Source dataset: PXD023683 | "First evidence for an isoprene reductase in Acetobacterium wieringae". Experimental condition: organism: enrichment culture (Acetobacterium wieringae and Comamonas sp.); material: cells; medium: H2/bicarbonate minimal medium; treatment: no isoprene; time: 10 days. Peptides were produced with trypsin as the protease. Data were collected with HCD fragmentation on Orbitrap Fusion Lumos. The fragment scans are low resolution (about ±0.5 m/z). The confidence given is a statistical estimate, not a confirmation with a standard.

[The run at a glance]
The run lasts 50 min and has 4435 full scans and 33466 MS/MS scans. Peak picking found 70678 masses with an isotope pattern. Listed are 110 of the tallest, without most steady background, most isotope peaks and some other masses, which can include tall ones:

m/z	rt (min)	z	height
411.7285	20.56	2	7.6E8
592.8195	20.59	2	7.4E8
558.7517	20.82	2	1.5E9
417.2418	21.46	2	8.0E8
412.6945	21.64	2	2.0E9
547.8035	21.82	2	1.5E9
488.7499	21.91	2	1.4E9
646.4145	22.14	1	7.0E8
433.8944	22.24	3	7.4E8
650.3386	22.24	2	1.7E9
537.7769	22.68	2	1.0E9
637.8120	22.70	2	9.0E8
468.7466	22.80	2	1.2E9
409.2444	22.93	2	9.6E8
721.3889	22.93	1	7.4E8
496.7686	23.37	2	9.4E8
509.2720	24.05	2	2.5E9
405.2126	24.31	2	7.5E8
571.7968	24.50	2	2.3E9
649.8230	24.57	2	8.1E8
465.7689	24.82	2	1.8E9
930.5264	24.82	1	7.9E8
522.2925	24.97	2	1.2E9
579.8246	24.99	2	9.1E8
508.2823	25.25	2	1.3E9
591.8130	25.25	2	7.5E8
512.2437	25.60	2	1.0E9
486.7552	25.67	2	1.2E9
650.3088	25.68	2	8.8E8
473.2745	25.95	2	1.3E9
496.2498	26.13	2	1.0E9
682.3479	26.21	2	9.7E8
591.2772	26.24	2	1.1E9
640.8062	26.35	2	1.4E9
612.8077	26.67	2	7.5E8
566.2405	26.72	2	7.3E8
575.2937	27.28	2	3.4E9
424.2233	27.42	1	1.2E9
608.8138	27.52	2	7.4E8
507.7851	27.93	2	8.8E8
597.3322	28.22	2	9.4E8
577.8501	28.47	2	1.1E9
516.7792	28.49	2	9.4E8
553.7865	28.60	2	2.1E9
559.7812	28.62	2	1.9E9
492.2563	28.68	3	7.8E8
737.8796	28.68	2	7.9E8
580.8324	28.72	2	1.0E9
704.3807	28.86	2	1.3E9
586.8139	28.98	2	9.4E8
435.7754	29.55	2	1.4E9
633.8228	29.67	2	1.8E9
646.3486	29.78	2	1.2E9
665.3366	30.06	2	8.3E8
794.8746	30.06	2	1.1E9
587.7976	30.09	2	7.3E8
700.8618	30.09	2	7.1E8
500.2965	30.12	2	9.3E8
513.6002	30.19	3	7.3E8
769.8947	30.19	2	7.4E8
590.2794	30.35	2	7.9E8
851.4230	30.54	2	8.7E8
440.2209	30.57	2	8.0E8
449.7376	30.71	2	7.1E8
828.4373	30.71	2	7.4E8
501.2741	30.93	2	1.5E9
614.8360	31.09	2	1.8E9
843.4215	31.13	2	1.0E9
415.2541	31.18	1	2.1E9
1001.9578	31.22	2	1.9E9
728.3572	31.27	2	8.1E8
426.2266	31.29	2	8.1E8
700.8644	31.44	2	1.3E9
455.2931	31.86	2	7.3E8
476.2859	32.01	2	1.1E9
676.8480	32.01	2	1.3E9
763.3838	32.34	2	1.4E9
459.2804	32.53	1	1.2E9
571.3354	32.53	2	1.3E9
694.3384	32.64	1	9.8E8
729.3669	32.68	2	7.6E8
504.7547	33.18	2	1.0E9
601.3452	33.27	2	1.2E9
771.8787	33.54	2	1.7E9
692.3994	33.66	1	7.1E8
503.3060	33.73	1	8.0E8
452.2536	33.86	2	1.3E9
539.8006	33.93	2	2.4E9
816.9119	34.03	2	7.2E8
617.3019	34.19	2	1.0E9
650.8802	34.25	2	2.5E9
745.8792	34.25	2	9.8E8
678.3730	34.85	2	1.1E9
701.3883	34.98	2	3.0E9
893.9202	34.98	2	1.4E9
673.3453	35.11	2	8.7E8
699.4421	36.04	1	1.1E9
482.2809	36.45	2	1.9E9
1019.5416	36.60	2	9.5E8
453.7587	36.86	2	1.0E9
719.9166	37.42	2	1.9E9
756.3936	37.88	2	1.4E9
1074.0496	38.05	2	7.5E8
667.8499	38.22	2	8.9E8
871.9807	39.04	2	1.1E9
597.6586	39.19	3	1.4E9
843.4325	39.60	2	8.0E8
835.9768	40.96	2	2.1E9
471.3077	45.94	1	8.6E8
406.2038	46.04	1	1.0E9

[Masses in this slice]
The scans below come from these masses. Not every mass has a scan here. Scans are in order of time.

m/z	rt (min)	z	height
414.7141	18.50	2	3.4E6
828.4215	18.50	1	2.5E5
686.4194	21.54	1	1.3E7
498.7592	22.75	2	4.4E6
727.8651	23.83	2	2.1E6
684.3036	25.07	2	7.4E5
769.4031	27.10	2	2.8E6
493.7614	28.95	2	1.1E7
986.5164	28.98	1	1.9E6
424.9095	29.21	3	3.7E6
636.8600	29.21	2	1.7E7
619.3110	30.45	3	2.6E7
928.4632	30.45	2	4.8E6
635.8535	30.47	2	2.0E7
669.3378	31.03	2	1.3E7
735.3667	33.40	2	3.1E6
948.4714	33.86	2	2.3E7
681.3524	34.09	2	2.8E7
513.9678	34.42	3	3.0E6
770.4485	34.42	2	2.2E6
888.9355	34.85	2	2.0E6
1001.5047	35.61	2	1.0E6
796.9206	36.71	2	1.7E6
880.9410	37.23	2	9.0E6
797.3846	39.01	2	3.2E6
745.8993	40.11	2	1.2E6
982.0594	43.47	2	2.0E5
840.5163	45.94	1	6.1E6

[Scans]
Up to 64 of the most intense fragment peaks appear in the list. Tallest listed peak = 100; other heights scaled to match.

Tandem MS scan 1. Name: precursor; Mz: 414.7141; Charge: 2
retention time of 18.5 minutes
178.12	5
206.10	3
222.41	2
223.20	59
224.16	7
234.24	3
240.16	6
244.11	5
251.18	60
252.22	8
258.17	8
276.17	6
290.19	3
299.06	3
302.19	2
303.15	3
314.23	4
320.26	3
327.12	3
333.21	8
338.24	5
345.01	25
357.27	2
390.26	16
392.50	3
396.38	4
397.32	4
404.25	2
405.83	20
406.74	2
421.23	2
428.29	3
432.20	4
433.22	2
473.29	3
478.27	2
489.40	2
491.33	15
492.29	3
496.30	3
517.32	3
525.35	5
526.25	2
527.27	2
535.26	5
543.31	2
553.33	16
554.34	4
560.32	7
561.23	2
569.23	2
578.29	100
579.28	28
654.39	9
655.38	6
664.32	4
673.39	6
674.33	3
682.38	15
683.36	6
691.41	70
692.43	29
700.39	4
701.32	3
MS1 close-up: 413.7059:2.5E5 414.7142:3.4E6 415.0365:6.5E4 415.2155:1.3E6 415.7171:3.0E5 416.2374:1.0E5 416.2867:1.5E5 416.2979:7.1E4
Best candidate: HLSTGGEK, very strong
Peak annotations: 223.20 is a2; 251.18 is b2; 258.17 is y2-H2O; 276.17 is y2; 320.26 is b3-H2O; 333.21 is y3; 338.24 is b3; 390.26 is y4; 405.83 is precursor-H2O^2+; 421.23 is b4-H2O; 473.29 is y5-H2O; 478.27 is b5-H2O; 491.33 is y5; 492.29 is y5 M+1; 496.30 is b5; 535.26 is b6-H2O; 553.33 is b6; 554.34 is b6 M+1; 560.32 is y6-H2O; 578.29 is y6; 579.28 is y6 M+1; 654.39 is a7; 664.32 is b7-H2O; 673.39 is y7-H2O; 682.38 is b7; 683.36 is b7 M+1; 691.41 is y7; 692.43 is y7 M+1

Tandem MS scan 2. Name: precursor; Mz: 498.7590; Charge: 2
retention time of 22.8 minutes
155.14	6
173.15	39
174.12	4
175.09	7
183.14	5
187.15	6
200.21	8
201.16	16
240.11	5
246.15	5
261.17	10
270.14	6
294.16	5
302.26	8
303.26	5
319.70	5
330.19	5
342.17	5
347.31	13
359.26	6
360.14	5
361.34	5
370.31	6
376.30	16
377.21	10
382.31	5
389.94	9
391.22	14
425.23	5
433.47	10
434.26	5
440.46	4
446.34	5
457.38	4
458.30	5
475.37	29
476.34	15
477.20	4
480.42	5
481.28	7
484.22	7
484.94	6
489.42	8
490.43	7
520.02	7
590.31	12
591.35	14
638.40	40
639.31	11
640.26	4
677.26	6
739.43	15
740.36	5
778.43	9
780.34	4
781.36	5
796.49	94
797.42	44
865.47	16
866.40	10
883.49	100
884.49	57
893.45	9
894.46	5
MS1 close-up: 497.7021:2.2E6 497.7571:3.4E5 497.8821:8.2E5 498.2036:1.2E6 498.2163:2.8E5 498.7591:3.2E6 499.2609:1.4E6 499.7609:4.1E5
Best candidate: LSGTYQTAR, very strong
Peak annotations: 173.15 is a2; 175.09 is y1; 183.14 is b2-H2O; 201.16 is b2; 240.11 is b3-H2O; 246.15 is y2; 319.70 is y5^2+; 347.31 is y3; 359.26 is b4; 370.31 is y6^2+; 389.94 is y7-H2O^2+; 433.47 is y8-H2O^2+; 457.38 is y4-H2O; 458.30 is y4-NH3; 475.37 is y4; 638.40 is y5; 639.31 is y5 M+1; 739.43 is y6; 740.36 is y6 M+1; 778.43 is y7-H2O; 796.49 is y7; 797.42 is y7 M+1; 865.47 is y8-H2O; 866.40 is y8-H2O M+1; 883.49 is y8; 884.49 is y8 M+1

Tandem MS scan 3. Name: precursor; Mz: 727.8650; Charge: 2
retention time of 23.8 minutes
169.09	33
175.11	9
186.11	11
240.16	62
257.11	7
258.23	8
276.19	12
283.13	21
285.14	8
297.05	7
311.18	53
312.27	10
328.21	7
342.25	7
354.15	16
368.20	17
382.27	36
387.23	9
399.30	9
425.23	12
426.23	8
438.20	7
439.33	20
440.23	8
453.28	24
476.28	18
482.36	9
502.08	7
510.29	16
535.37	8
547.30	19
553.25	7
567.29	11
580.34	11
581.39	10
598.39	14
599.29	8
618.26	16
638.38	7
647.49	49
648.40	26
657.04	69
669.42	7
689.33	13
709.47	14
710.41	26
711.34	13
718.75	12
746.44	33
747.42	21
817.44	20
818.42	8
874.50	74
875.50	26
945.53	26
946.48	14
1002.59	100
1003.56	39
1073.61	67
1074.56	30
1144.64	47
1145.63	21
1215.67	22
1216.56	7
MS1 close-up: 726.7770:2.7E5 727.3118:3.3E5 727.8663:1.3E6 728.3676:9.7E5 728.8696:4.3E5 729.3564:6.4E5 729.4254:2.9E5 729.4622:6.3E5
Best candidate: AAPAAAGAGAGAAAAEEK, very strong
Peak annotations: 240.16 is b3; 258.23 is y2-H2O; 276.19 is y2; 311.18 is b4; 382.27 is b5; 387.23 is y3-H2O; 425.23 is a6; 453.28 is b6; 476.28 is y4; 482.36 is a7; 502.08 is y12^2+; 510.29 is b7; 547.30 is y5; 553.25 is a8; 581.39 is b8; 618.26 is y6; 638.38 is b9; 657.04 is y16^2+; 689.33 is y7; 709.47 is b10; 718.75 is precursor-H2O^2+; 746.44 is y8; 817.44 is y9; 818.42 is y9 M+1; 874.50 is y10; 875.50 is y10 M+1; 945.53 is y11; 946.48 is y11 M+1; 1002.59 is y12; 1003.56 is y12 M+1; 1073.61 is y13; 1074.56 is y13 M+1; 1144.64 is y14; 1145.63 is y14 M+1; 1215.67 is y15; 1216.56 is y15 M+1

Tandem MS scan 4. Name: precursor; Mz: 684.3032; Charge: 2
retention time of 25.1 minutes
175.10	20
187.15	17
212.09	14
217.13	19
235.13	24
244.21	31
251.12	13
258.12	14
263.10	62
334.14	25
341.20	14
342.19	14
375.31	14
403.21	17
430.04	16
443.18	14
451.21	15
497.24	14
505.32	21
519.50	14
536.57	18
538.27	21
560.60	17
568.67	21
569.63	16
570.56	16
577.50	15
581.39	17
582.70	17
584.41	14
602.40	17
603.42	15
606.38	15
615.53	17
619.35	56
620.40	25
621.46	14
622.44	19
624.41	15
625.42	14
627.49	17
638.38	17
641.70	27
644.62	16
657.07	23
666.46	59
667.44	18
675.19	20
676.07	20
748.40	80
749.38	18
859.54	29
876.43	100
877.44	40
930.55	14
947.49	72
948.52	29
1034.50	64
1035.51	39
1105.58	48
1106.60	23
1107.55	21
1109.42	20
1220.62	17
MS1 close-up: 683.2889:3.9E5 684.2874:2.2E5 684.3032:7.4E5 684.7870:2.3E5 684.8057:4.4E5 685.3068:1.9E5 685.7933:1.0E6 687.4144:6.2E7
Best candidate: FDASAQENAQMR, very strong
Peak annotations: 175.10 is y1; 235.13 is a2; 263.10 is b2; 334.14 is b3; 403.21 is b4-H2O; 505.32 is y4; 619.35 is y5; 748.40 is y6; 876.43 is y7; 877.44 is y7 M+1; 947.49 is y8; 948.52 is y8 M+1; 1034.50 is y9; 1035.51 is y9 M+1; 1105.58 is y10; 1106.60 is y10 M+1; 1220.62 is y11

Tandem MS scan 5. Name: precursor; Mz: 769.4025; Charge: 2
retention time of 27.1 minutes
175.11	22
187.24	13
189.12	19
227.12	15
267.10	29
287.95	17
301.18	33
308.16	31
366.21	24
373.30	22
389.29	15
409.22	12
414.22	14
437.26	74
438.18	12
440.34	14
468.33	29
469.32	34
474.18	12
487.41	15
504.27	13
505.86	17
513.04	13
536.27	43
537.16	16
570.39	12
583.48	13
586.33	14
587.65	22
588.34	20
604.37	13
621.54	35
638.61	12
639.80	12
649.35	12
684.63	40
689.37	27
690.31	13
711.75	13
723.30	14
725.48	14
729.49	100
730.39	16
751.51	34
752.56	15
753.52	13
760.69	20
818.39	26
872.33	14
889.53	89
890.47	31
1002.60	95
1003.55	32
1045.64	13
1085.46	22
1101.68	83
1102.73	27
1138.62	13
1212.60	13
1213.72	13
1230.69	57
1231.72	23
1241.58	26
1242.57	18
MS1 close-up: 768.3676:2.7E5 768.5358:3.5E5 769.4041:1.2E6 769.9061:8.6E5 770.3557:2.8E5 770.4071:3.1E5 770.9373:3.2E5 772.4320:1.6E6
Best candidate: AVHEVIAEGQDTIR, very strong
Peak annotations: 175.11 is y1; 308.16 is b3; 389.29 is y3; 409.22 is a4; 437.26 is b4; 438.18 is b4 M+1; 504.27 is y4; 536.27 is b5; 537.16 is b5 M+1; 649.35 is b6; 684.63 is y12^2+; 689.37 is y6; 690.31 is y6 M+1; 760.69 is precursor-H2O^2+; 818.39 is y7; 889.53 is y8; 890.47 is y8 M+1; 1002.60 is y9; 1003.55 is y9 M+1; 1101.68 is y10; 1102.73 is y10 M+1; 1212.60 is y11-H2O; 1213.72 is y11-H2O M+1; 1230.69 is y11; 1231.72 is y11 M+1

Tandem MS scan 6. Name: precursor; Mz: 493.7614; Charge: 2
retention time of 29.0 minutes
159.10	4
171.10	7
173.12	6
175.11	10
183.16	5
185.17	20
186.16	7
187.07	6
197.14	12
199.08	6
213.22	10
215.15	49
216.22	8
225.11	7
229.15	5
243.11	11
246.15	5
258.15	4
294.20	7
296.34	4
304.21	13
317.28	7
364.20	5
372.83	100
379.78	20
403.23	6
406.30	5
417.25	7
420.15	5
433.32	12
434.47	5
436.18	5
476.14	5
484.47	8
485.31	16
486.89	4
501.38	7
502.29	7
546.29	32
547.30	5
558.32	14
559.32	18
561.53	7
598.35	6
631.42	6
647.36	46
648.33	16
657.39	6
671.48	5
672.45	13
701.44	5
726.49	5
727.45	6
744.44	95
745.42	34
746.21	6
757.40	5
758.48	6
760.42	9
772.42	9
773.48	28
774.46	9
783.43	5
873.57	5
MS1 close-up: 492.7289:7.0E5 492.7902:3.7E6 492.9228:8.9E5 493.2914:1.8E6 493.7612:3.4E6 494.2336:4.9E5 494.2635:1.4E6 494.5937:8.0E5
Best candidate: EIPTLEER, strong
Peak annotations: 175.11 is y1; 215.15 is a2; 225.11 is b2-H2O; 243.11 is b2; 304.21 is y2; 372.83 is y6^2+; 433.32 is y3; 546.29 is y4; 547.30 is y4 M+1; 647.36 is y5; 648.33 is y5 M+1; 726.49 is y6-H2O; 727.45 is y6-NH3; 744.44 is y6; 745.42 is y6 M+1

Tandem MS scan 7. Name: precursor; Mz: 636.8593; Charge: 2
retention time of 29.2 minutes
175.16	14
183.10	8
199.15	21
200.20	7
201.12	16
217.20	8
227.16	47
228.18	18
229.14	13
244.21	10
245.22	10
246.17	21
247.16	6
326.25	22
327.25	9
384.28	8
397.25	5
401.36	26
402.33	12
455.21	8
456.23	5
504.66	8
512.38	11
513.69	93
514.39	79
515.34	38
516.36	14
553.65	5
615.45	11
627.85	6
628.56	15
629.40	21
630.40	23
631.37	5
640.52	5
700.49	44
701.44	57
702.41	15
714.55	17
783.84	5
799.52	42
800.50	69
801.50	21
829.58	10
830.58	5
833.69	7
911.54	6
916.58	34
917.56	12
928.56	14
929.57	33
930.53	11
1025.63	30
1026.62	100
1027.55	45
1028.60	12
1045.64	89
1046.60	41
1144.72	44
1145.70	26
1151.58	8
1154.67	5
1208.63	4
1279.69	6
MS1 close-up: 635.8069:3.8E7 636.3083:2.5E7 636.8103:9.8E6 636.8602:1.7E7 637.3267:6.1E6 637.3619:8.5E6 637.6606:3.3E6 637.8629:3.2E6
Best candidate: KVESDVVEIVR, strong
Peak annotations: 175.16 is y1; 615.45 is y5; 627.85 is precursor-H2O^2+; 630.40 is a6; 640.52 is b6-H2O; 714.55 is y6; 829.58 is y7; 830.58 is y7 M+1; 916.58 is y8; 917.56 is y8 M+1; 1045.64 is y9; 1046.60 is y9 M+1; 1144.72 is y10; 1145.70 is y10 M+1

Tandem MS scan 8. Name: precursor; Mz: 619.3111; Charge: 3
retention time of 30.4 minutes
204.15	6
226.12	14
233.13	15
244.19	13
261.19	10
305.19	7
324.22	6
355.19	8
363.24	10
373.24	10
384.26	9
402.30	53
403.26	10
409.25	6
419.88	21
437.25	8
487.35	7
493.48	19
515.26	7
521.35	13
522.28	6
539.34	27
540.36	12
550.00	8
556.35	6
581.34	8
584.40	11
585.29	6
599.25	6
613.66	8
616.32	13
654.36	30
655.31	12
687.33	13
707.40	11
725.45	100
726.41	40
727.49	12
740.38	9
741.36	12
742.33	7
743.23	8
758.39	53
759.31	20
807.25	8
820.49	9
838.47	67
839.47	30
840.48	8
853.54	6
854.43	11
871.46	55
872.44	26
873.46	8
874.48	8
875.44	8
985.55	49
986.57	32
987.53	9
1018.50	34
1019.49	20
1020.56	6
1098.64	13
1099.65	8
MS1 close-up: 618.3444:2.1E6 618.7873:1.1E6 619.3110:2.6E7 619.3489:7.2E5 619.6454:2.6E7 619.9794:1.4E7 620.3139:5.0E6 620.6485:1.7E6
Best candidate: DKENEAALFIADHPTGK, very strong
Peak annotations: 204.15 is y2; 226.12 is b2-H2O; 244.19 is b2; 305.19 is y3; 355.19 is b3-H2O; 363.24 is y7^2+; 373.24 is b3; 384.26 is y4-H2O; 402.30 is y4; 403.26 is y4 M+1; 419.88 is y8^2+; 487.35 is b4; 493.48 is y9^2+; 521.35 is y5-H2O; 539.34 is y5; 540.36 is y5 M+1; 550.00 is y10^2+; 581.34 is y16^3+; 599.25 is b5-NH3; 613.66 is precursor-H2O^3+; 616.32 is b5; 654.36 is y6; 655.31 is y6 M+1; 687.33 is b6; 707.40 is y7-H2O; 725.45 is y7; 726.41 is y7 M+1; 740.38 is b7-H2O; 741.36 is b7-NH3; 758.39 is b7; 759.31 is b7 M+1; 807.25 is y15^2+; 820.49 is y8-H2O; 838.47 is y8; 839.47 is y8 M+1; 853.54 is b8-H2O; 854.43 is b8-NH3; 871.46 is b8; 872.44 is b8 M+1; 985.55 is y9; 986.57 is y9 M+1; 1018.50 is b9; 1019.49 is b9 M+1; 1098.64 is y10; 1099.65 is y10 M+1

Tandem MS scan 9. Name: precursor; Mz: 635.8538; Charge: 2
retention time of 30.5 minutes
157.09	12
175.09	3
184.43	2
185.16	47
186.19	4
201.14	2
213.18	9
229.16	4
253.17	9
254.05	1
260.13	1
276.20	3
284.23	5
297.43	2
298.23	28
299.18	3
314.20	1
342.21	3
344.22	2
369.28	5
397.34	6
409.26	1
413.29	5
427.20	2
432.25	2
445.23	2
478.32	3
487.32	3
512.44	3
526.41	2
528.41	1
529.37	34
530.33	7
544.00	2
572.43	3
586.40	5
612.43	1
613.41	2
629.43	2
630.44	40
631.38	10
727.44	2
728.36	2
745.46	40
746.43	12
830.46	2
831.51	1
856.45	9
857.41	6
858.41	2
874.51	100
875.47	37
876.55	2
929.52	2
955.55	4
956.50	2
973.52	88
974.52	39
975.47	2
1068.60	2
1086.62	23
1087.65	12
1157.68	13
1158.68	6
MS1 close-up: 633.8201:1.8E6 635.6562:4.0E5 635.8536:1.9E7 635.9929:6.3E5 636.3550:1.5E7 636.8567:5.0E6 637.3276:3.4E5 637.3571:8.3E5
Best candidate: IAIVEDTPGVTR, very strong
Peak annotations: 157.09 is a2 or y1-H2O; 175.09 is y1; 185.16 is b2; 276.20 is y2; 298.23 is b3; 369.28 is a4; 397.34 is b4; 432.25 is y4; 478.32 is y9-H2O^2+; 487.32 is y9^2+; 512.44 is y5-NH3; 526.41 is b5; 529.37 is y5; 530.33 is y5 M+1; 630.44 is y6; 631.38 is y6 M+1; 727.44 is y7-H2O; 745.46 is y7; 746.43 is y7 M+1; 856.45 is y8-H2O; 874.51 is y8; 875.47 is y8 M+1; 955.55 is y9-H2O; 973.52 is y9; 974.52 is y9 M+1; 1086.62 is y10; 1087.65 is y10 M+1; 1157.68 is y11; 1158.68 is y11 M+1

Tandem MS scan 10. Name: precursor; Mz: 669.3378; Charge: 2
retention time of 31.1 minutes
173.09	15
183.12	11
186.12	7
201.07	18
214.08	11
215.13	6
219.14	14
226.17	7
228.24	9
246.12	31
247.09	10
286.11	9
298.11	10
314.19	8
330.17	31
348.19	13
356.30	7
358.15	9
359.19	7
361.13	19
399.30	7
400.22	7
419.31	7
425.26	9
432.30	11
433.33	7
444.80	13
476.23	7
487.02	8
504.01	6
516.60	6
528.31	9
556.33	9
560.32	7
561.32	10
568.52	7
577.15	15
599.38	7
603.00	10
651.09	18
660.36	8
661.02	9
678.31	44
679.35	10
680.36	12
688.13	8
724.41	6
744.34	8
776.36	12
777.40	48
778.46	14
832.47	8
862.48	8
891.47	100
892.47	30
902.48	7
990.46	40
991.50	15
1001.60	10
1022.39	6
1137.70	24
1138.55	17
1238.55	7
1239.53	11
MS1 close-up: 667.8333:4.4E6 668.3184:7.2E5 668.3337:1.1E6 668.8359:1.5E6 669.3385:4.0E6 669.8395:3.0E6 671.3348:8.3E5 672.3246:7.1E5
Best candidate: VTFVNVTTDDAR, very strong
Peak annotations: 173.09 is a2; 183.12 is b2-H2O; 201.07 is b2; 246.12 is y2; 330.17 is b3-H2O; 348.19 is b3; 361.13 is y3; 419.31 is a4; 476.23 is y4; 561.32 is b5; 577.15 is y5; 678.31 is y6; 679.35 is y6 M+1; 744.34 is b7-NH3; 777.40 is y7; 778.46 is y7 M+1; 862.48 is b8; 891.47 is y8; 892.47 is y8 M+1; 990.46 is y9; 991.50 is y9 M+1; 1238.55 is y11

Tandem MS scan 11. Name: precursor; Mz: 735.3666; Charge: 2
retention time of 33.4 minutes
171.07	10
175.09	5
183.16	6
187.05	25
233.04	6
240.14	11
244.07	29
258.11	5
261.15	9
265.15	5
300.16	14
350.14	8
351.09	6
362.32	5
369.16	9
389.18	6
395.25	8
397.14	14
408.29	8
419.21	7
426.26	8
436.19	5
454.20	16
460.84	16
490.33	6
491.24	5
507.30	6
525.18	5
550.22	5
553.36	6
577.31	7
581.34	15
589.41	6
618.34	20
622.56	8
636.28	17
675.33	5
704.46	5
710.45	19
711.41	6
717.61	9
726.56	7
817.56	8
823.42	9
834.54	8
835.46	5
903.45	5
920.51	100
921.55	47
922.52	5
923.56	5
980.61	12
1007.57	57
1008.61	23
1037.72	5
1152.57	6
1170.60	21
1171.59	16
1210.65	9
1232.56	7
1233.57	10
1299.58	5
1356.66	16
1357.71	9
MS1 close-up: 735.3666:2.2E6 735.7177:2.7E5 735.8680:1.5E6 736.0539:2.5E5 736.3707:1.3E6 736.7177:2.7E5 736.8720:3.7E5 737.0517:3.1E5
Best candidate: IGEYSPIESVYGR, very strong
Peak annotations: 171.07 is b2; 175.09 is y1; 300.16 is b3; 395.25 is y3; 460.84 is y8^2+; 550.22 is b5; 581.34 is y5; 710.45 is y6; 711.41 is y6 M+1; 726.56 is precursor-H2O^2+; 823.42 is y7; 903.45 is y8-NH3; 920.51 is y8; 921.55 is y8 M+1; 1007.57 is y9; 1008.61 is y9 M+1; 1152.57 is y10-H2O; 1170.60 is y10; 1171.59 is y10 M+1; 1210.65 is a11; 1299.58 is y11; 1356.66 is y12; 1357.71 is y12 M+1

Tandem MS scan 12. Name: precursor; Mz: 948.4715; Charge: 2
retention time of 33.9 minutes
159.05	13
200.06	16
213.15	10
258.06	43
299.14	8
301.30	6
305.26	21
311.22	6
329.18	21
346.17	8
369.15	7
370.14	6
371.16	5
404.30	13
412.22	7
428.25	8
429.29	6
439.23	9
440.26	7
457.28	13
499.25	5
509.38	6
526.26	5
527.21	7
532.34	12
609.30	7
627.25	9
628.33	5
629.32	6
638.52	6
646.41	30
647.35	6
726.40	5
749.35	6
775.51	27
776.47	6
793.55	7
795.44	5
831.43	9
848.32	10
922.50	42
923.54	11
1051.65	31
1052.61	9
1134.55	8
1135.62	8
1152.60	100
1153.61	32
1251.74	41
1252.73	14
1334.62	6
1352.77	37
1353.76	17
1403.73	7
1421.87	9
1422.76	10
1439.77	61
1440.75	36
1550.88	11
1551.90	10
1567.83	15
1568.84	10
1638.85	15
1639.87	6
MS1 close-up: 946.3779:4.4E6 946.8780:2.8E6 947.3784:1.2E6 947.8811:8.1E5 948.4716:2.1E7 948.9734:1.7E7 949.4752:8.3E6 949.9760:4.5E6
Best candidate: TGVAQSTVTEFENQVSAK, very strong
Peak annotations: 159.05 is b2; 258.06 is b3; 301.30 is a4; 305.26 is y3; 311.22 is b4-H2O; 329.18 is b4; 404.30 is y4; 439.23 is b5-H2O; 457.28 is b5; 527.21 is b6-NH3; 532.34 is y5; 627.25 is b7-H2O; 629.32 is y6-NH3; 646.41 is y6; 647.35 is y6 M+1; 726.40 is b8-H2O; 775.51 is y7; 776.47 is y7 M+1; 922.50 is y8; 923.54 is y8 M+1; 1051.65 is y9; 1052.61 is y9 M+1; 1134.55 is y10-H2O; 1152.60 is y10; 1153.61 is y10 M+1; 1251.74 is y11; 1252.73 is y11 M+1; 1334.62 is y12-H2O; 1352.77 is y12; 1353.76 is y12 M+1; 1422.76 is y13-NH3; 1439.77 is y13; 1440.75 is y13 M+1; 1550.88 is y14-NH3; 1551.90 is y14-NH3 M+1; 1567.83 is y14; 1568.84 is y14 M+1; 1638.85 is y15; 1639.87 is y15 M+1

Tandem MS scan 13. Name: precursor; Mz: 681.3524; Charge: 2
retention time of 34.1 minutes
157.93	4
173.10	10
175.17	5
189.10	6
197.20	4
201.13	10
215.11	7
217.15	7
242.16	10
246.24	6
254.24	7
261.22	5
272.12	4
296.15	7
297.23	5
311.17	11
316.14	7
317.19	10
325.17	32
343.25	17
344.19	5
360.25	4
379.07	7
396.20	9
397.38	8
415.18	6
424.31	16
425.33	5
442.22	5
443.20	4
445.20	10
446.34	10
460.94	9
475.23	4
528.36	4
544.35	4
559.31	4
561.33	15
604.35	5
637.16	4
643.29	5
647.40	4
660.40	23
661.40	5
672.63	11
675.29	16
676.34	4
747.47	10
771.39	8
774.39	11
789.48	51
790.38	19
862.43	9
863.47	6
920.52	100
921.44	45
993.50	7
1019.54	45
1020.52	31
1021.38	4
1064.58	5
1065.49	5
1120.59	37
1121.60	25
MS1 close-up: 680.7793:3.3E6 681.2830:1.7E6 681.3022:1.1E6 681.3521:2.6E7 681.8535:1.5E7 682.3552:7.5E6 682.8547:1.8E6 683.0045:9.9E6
Best candidate: AGLTVMEVDEAVK, very strong
Peak annotations: 242.16 is b3; 246.24 is y2; 317.19 is y3; 325.17 is b4-H2O; 343.25 is b4; 424.31 is b5-H2O; 425.33 is b5-H2O M+1; 442.22 is b5; 446.34 is y4; 460.94 is y8^2+; 544.35 is y5-NH3; 561.33 is y5; 643.29 is y6-NH3; 660.40 is y6; 661.40 is y6 M+1; 672.63 is precursor-H2O^2+; 771.39 is y7-H2O; 789.48 is y7; 790.38 is y7 M+1; 920.52 is y8; 921.44 is y8 M+1; 1019.54 is y9; 1020.52 is y9 M+1; 1120.59 is y10; 1121.60 is y10 M+1

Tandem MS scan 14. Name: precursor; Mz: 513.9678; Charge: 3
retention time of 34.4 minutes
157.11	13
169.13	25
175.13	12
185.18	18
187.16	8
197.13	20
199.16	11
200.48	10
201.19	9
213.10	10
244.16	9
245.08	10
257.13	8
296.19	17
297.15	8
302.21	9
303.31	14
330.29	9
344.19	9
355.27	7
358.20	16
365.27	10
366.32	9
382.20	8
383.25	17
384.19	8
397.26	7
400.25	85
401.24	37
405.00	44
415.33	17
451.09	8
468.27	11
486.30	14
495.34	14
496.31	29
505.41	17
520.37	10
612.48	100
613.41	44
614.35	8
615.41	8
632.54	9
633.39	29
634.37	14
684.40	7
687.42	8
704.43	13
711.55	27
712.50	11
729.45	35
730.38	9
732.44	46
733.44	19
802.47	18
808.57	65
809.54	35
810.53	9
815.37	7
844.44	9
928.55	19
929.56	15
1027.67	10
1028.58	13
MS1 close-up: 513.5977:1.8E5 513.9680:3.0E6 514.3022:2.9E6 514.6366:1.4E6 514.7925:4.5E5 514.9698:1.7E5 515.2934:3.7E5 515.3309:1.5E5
Best candidate: FKDEIVPVVIPQR, very strong
Peak annotations: 175.13 is y1; 187.16 is b3-H2O^2+; 257.13 is y4^2+; 303.31 is y2; 383.25 is y3-NH3; 400.25 is y3; 405.00 is y7^2+; 415.33 is b7^2+; 495.34 is y4-H2O; 496.31 is y4-NH3; 505.41 is b9-H2O^2+; 520.37 is b4; 612.48 is y5; 613.41 is y5 M+1; 633.39 is b5; 634.37 is b5 M+1; 711.55 is y6; 712.50 is y6 M+1; 732.44 is b6; 733.44 is b6 M+1; 808.57 is y7; 809.54 is y7 M+1; 928.55 is b8; 1027.67 is b9

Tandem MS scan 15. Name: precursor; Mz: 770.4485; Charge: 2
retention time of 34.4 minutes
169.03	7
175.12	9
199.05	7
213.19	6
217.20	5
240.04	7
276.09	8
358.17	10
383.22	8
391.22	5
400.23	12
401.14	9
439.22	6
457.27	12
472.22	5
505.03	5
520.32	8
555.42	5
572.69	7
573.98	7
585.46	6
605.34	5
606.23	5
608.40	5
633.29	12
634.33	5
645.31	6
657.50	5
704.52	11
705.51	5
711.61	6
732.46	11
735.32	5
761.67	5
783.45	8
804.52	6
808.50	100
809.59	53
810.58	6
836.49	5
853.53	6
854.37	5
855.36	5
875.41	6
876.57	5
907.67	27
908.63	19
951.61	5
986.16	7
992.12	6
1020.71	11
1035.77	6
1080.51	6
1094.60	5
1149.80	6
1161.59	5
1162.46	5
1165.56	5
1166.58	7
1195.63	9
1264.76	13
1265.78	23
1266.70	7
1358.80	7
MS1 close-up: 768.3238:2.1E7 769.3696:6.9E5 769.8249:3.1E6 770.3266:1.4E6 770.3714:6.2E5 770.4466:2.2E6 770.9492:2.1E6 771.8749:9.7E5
Same neutral mass as scan 14, at another charge and at about the same time. The peaks in common include scan 14's b4, b5, b6, y1, y3, y6 and y7.
Best candidate: FKDEIVPVVIPQR, very strong
Peak annotations: 175.12 is y1; 276.09 is b2; 383.22 is y3-NH3; 391.22 is b3; 400.23 is y3; 520.32 is b4; 605.34 is a5; 633.29 is b5; 634.33 is b5 M+1; 711.61 is y6; 732.46 is b6; 808.50 is y7; 809.59 is y7 M+1; 907.67 is y8; 908.63 is y8 M+1; 1020.71 is y9; 1149.80 is y10; 1264.76 is y11

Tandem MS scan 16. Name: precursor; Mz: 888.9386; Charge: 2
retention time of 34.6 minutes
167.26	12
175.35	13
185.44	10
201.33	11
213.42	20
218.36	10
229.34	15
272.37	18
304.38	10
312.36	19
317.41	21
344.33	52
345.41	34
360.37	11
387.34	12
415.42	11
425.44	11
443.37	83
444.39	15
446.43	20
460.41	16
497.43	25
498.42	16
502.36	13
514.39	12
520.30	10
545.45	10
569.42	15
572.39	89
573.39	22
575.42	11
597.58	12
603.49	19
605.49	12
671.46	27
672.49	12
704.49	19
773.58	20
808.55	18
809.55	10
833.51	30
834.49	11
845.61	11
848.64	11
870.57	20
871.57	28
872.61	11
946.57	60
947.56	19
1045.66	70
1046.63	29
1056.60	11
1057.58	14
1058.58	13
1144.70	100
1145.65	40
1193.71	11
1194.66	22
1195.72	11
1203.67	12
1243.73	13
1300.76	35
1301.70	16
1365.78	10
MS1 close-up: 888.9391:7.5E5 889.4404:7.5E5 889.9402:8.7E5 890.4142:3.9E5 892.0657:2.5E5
Best candidate: LSEM[+15.9949]GVVVLEEDDGIR, very strong
Peak annotations: 175.35 is y1; 201.33 is b2; 312.36 is b3-H2O; 443.37 is y4-NH3; 444.39 is y4-NH3 M+1; 460.41 is y4; 575.42 is y5; 605.49 is a6; 704.49 is y6; 833.51 is y7; 834.49 is y7 M+1; 946.57 is y8; 947.56 is y8 M+1; 1045.66 is y9; 1046.63 is y9 M+1; 1144.70 is y10; 1145.65 is y10 M+1; 1243.73 is y11; 1300.76 is y12; 1301.70 is y12 M+1

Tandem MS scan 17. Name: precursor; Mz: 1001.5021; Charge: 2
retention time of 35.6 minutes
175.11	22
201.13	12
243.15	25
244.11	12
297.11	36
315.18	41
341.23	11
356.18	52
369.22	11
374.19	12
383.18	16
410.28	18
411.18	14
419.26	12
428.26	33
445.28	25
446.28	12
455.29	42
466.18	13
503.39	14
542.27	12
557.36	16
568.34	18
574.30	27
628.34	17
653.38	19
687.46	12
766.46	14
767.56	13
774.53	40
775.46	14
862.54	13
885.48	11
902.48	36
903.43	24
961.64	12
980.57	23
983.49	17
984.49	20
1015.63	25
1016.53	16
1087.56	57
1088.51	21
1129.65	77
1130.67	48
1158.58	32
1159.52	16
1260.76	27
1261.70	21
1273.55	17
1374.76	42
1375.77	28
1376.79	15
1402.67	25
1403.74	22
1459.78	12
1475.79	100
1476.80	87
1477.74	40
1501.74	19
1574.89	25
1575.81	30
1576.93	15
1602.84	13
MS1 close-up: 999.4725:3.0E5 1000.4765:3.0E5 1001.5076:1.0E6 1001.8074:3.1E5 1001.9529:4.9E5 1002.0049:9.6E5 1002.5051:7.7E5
Best candidate: EGQLVTNMNLQSIEAQAR, very strong
Peak annotations: 175.11 is y1; 297.11 is b3-H2O; 315.18 is b3; 356.18 is y3-H2O; 374.19 is y3; 410.28 is b4-H2O; 428.26 is b4; 445.28 is y4; 557.36 is y5-NH3; 574.30 is y5; 628.34 is b6; 687.46 is y6; 774.53 is y7; 775.46 is y7 M+1; 885.48 is y8-NH3; 902.48 is y8; 903.43 is y8 M+1; 1015.63 is y9; 1016.53 is y9 M+1; 1129.65 is y10; 1130.67 is y10 M+1; 1260.76 is y11; 1261.70 is y11 M+1; 1374.76 is y12; 1375.77 is y12 M+1; 1475.79 is y13; 1476.80 is y13 M+1; 1574.89 is y14; 1575.81 is y14 M+1

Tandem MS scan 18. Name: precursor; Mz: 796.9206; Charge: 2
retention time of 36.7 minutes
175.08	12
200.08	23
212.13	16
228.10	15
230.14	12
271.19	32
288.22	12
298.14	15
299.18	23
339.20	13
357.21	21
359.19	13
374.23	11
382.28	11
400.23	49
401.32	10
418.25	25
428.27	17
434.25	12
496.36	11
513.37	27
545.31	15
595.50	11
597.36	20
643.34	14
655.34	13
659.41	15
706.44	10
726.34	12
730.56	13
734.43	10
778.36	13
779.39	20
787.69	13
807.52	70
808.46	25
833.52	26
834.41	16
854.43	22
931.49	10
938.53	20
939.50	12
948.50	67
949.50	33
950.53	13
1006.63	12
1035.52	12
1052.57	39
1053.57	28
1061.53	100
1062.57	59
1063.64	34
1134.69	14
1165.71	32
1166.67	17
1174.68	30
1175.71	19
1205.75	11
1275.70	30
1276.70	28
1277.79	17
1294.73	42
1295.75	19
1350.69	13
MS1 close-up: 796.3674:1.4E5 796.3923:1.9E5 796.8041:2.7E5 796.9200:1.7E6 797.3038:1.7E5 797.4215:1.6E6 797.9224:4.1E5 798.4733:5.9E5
Best candidate: AAGVEINMPIYSSIK, very strong
Peak annotations: 200.08 is b3; 271.19 is a4; 299.18 is b4; 400.23 is a5; 428.27 is b5; 434.25 is y4; 513.37 is a6; 597.36 is y5; 655.34 is b7; 807.52 is y7; 808.46 is y7 M+1; 938.53 is y8; 939.50 is y8 M+1; 1035.52 is y9-NH3; 1052.57 is y9; 1053.57 is y9 M+1; 1165.71 is y10; 1166.67 is y10 M+1; 1294.73 is y11; 1295.75 is y11 M+1

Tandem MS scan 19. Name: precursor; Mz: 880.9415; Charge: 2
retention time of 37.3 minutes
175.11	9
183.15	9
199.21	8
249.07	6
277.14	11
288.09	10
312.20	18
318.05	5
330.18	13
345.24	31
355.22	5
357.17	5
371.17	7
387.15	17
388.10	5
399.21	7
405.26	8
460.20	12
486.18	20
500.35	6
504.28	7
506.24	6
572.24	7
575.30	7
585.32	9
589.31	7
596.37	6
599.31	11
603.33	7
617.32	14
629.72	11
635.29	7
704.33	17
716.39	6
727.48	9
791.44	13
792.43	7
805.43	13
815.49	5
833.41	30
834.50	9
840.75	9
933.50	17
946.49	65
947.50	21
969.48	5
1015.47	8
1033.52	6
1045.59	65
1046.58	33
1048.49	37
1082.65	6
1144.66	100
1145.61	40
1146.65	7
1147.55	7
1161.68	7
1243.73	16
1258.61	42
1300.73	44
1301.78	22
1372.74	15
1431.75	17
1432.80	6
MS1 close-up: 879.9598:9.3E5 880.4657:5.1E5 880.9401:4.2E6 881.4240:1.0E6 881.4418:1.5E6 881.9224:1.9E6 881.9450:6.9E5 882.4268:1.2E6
Relative to scan 16, this peptide measures about 15.99 Da lighter. Recurring here: that scan's y5, y6, y7, y8, y9, y10, y11 and y12.
Best candidate: LSEMGVVVLEEDDGIR, very strong
Peak annotations: 175.11 is y1; 183.15 is b2-H2O; 312.20 is b3-H2O; 330.18 is b3; 345.24 is y3; 460.20 is y4; 500.35 is b5-H2O; 575.30 is y5; 589.31 is a6; 599.31 is b6-H2O; 617.32 is b6; 704.33 is y6; 716.39 is b7; 833.41 is y7; 834.50 is y7 M+1; 946.49 is y8; 947.50 is y8 M+1; 1045.59 is y9; 1046.58 is y9 M+1; 1144.66 is y10; 1145.61 is y10 M+1; 1243.73 is y11; 1300.73 is y12; 1301.78 is y12 M+1; 1431.75 is y13; 1432.80 is y13 M+1

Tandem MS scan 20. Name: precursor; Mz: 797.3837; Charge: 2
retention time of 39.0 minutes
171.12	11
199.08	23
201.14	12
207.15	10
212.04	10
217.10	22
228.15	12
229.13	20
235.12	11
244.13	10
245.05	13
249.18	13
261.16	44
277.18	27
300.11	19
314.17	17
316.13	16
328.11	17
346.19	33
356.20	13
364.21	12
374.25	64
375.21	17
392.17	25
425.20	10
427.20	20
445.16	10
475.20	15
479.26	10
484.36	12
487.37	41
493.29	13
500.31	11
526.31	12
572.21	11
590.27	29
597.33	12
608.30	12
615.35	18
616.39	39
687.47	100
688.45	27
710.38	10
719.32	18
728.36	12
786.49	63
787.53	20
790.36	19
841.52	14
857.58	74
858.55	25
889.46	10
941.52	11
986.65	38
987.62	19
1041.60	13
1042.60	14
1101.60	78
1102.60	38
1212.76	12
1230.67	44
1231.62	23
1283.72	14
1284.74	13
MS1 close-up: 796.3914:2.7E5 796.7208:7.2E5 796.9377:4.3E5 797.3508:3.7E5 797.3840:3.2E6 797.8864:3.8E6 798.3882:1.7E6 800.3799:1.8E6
Best candidate: ESFEDEAVAEILNK, very strong
Peak annotations: 199.08 is b2-H2O; 217.10 is b2; 244.13 is y2-NH3; 261.16 is y2; 346.19 is b3-H2O; 356.20 is y3-H2O; 364.21 is b3; 374.25 is y3; 375.21 is y3 M+1; 475.20 is b4-H2O; 487.37 is y4; 493.29 is b4; 590.27 is b5-H2O; 608.30 is b5; 616.39 is y5; 687.47 is y6; 688.45 is y6 M+1; 719.32 is b6-H2O; 786.49 is y7; 787.53 is y7 M+1; 790.36 is b7-H2O; 857.58 is y8; 858.55 is y8 M+1; 889.46 is b8-H2O; 986.65 is y9; 987.62 is y9 M+1; 1101.60 is y10; 1102.60 is y10 M+1; 1230.67 is y11; 1231.62 is y11 M+1

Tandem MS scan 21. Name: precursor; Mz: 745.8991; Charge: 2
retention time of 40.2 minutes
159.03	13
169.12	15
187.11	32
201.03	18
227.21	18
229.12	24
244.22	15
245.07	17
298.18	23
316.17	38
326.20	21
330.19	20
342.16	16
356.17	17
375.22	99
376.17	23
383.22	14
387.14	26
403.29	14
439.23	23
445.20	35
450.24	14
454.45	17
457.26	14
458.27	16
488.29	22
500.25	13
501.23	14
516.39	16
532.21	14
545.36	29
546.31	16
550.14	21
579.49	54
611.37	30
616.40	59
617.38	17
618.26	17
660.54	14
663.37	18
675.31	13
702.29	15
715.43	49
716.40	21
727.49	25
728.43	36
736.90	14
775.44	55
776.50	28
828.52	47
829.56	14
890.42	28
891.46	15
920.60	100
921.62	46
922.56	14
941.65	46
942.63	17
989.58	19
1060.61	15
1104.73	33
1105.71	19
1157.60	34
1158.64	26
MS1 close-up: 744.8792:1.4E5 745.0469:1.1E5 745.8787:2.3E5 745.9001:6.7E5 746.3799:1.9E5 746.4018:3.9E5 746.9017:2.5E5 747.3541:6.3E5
Best candidate: ADEAYLLVAGLPMK, very strong
Peak annotations: 159.03 is a2; 169.12 is b2-H2O; 187.11 is b2; 298.18 is b3-H2O; 316.17 is b3; 375.22 is y3; 376.17 is y3 M+1; 387.14 is b4; 488.29 is y4; 532.21 is b5-H2O; 545.36 is y5; 550.14 is b5; 616.40 is y6; 617.38 is y6 M+1; 663.37 is b6; 715.43 is y7; 716.40 is y7 M+1; 736.90 is precursor-H2O^2+; 828.52 is y8; 829.56 is y8 M+1; 941.65 is y9; 942.63 is y9 M+1; 1104.73 is y10; 1105.71 is y10 M+1

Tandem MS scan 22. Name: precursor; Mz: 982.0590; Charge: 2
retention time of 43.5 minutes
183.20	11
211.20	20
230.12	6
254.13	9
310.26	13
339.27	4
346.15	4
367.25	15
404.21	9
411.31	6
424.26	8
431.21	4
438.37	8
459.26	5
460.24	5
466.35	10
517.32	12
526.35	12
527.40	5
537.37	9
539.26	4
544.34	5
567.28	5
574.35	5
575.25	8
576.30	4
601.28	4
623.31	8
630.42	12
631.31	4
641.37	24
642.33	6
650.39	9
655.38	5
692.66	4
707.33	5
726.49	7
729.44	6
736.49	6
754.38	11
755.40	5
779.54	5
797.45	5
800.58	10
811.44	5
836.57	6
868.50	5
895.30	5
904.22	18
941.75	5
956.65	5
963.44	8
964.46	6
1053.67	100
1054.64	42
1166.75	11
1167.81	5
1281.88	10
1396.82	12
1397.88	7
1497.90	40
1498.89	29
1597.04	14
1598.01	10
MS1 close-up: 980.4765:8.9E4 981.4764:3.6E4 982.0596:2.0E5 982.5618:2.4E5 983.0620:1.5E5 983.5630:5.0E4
Best candidate: GVPLVTDDIPGVAVIIGEAK, very strong
Peak annotations: 254.13 is b3; 339.27 is a4; 367.25 is b4; 404.21 is y4; 438.37 is a5; 466.35 is b5; 517.32 is y5; 567.28 is b6; 630.42 is y6; 631.31 is y6 M+1; 641.37 is y13^2+; 729.44 is y7; 779.54 is b8-H2O; 797.45 is b8; 800.58 is y8; 904.22 is y18^2+; 956.65 is y10; 1053.67 is y11; 1054.64 is y11 M+1; 1166.75 is y12; 1167.81 is y12 M+1; 1281.88 is y13; 1396.82 is y14; 1397.88 is y14 M+1; 1497.90 is y15; 1498.89 is y15 M+1; 1597.04 is y16; 1598.01 is y16 M+1

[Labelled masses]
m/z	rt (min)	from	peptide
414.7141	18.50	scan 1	HLSTGGEK
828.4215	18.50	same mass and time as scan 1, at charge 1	HLSTGGEK
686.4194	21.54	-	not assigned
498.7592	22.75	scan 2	LSGTYQTAR
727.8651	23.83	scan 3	AAPAAAGAGAGAAAAEEK
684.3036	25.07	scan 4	FDASAQENAQMR
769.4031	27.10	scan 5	AVHEVIAEGQDTIR
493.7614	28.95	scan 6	EIPTLEER
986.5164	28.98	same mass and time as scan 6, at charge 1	EIPTLEER
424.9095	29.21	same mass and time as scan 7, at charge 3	KVESDVVEIVR
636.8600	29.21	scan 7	KVESDVVEIVR
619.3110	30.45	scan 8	DKENEAALFIADHPTGK
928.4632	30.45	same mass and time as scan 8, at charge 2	DKENEAALFIADHPTGK
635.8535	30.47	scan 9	IAIVEDTPGVTR
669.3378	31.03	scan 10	VTFVNVTTDDAR
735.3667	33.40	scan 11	IGEYSPIESVYGR
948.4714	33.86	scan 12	TGVAQSTVTEFENQVSAK
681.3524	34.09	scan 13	AGLTVMEVDEAVK
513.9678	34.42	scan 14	FKDEIVPVVIPQR
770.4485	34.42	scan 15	FKDEIVPVVIPQR
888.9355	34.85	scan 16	LSEM[+15.9949]GVVVLEEDDGIR
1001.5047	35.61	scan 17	EGQLVTNMNLQSIEAQAR
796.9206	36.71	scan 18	AAGVEINMPIYSSIK
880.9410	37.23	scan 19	LSEMGVVVLEEDDGIR
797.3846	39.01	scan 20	ESFEDEAVAEILNK
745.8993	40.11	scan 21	ADEAYLLVAGLPMK
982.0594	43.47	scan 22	GVPLVTDDIPGVAVIIGEAK
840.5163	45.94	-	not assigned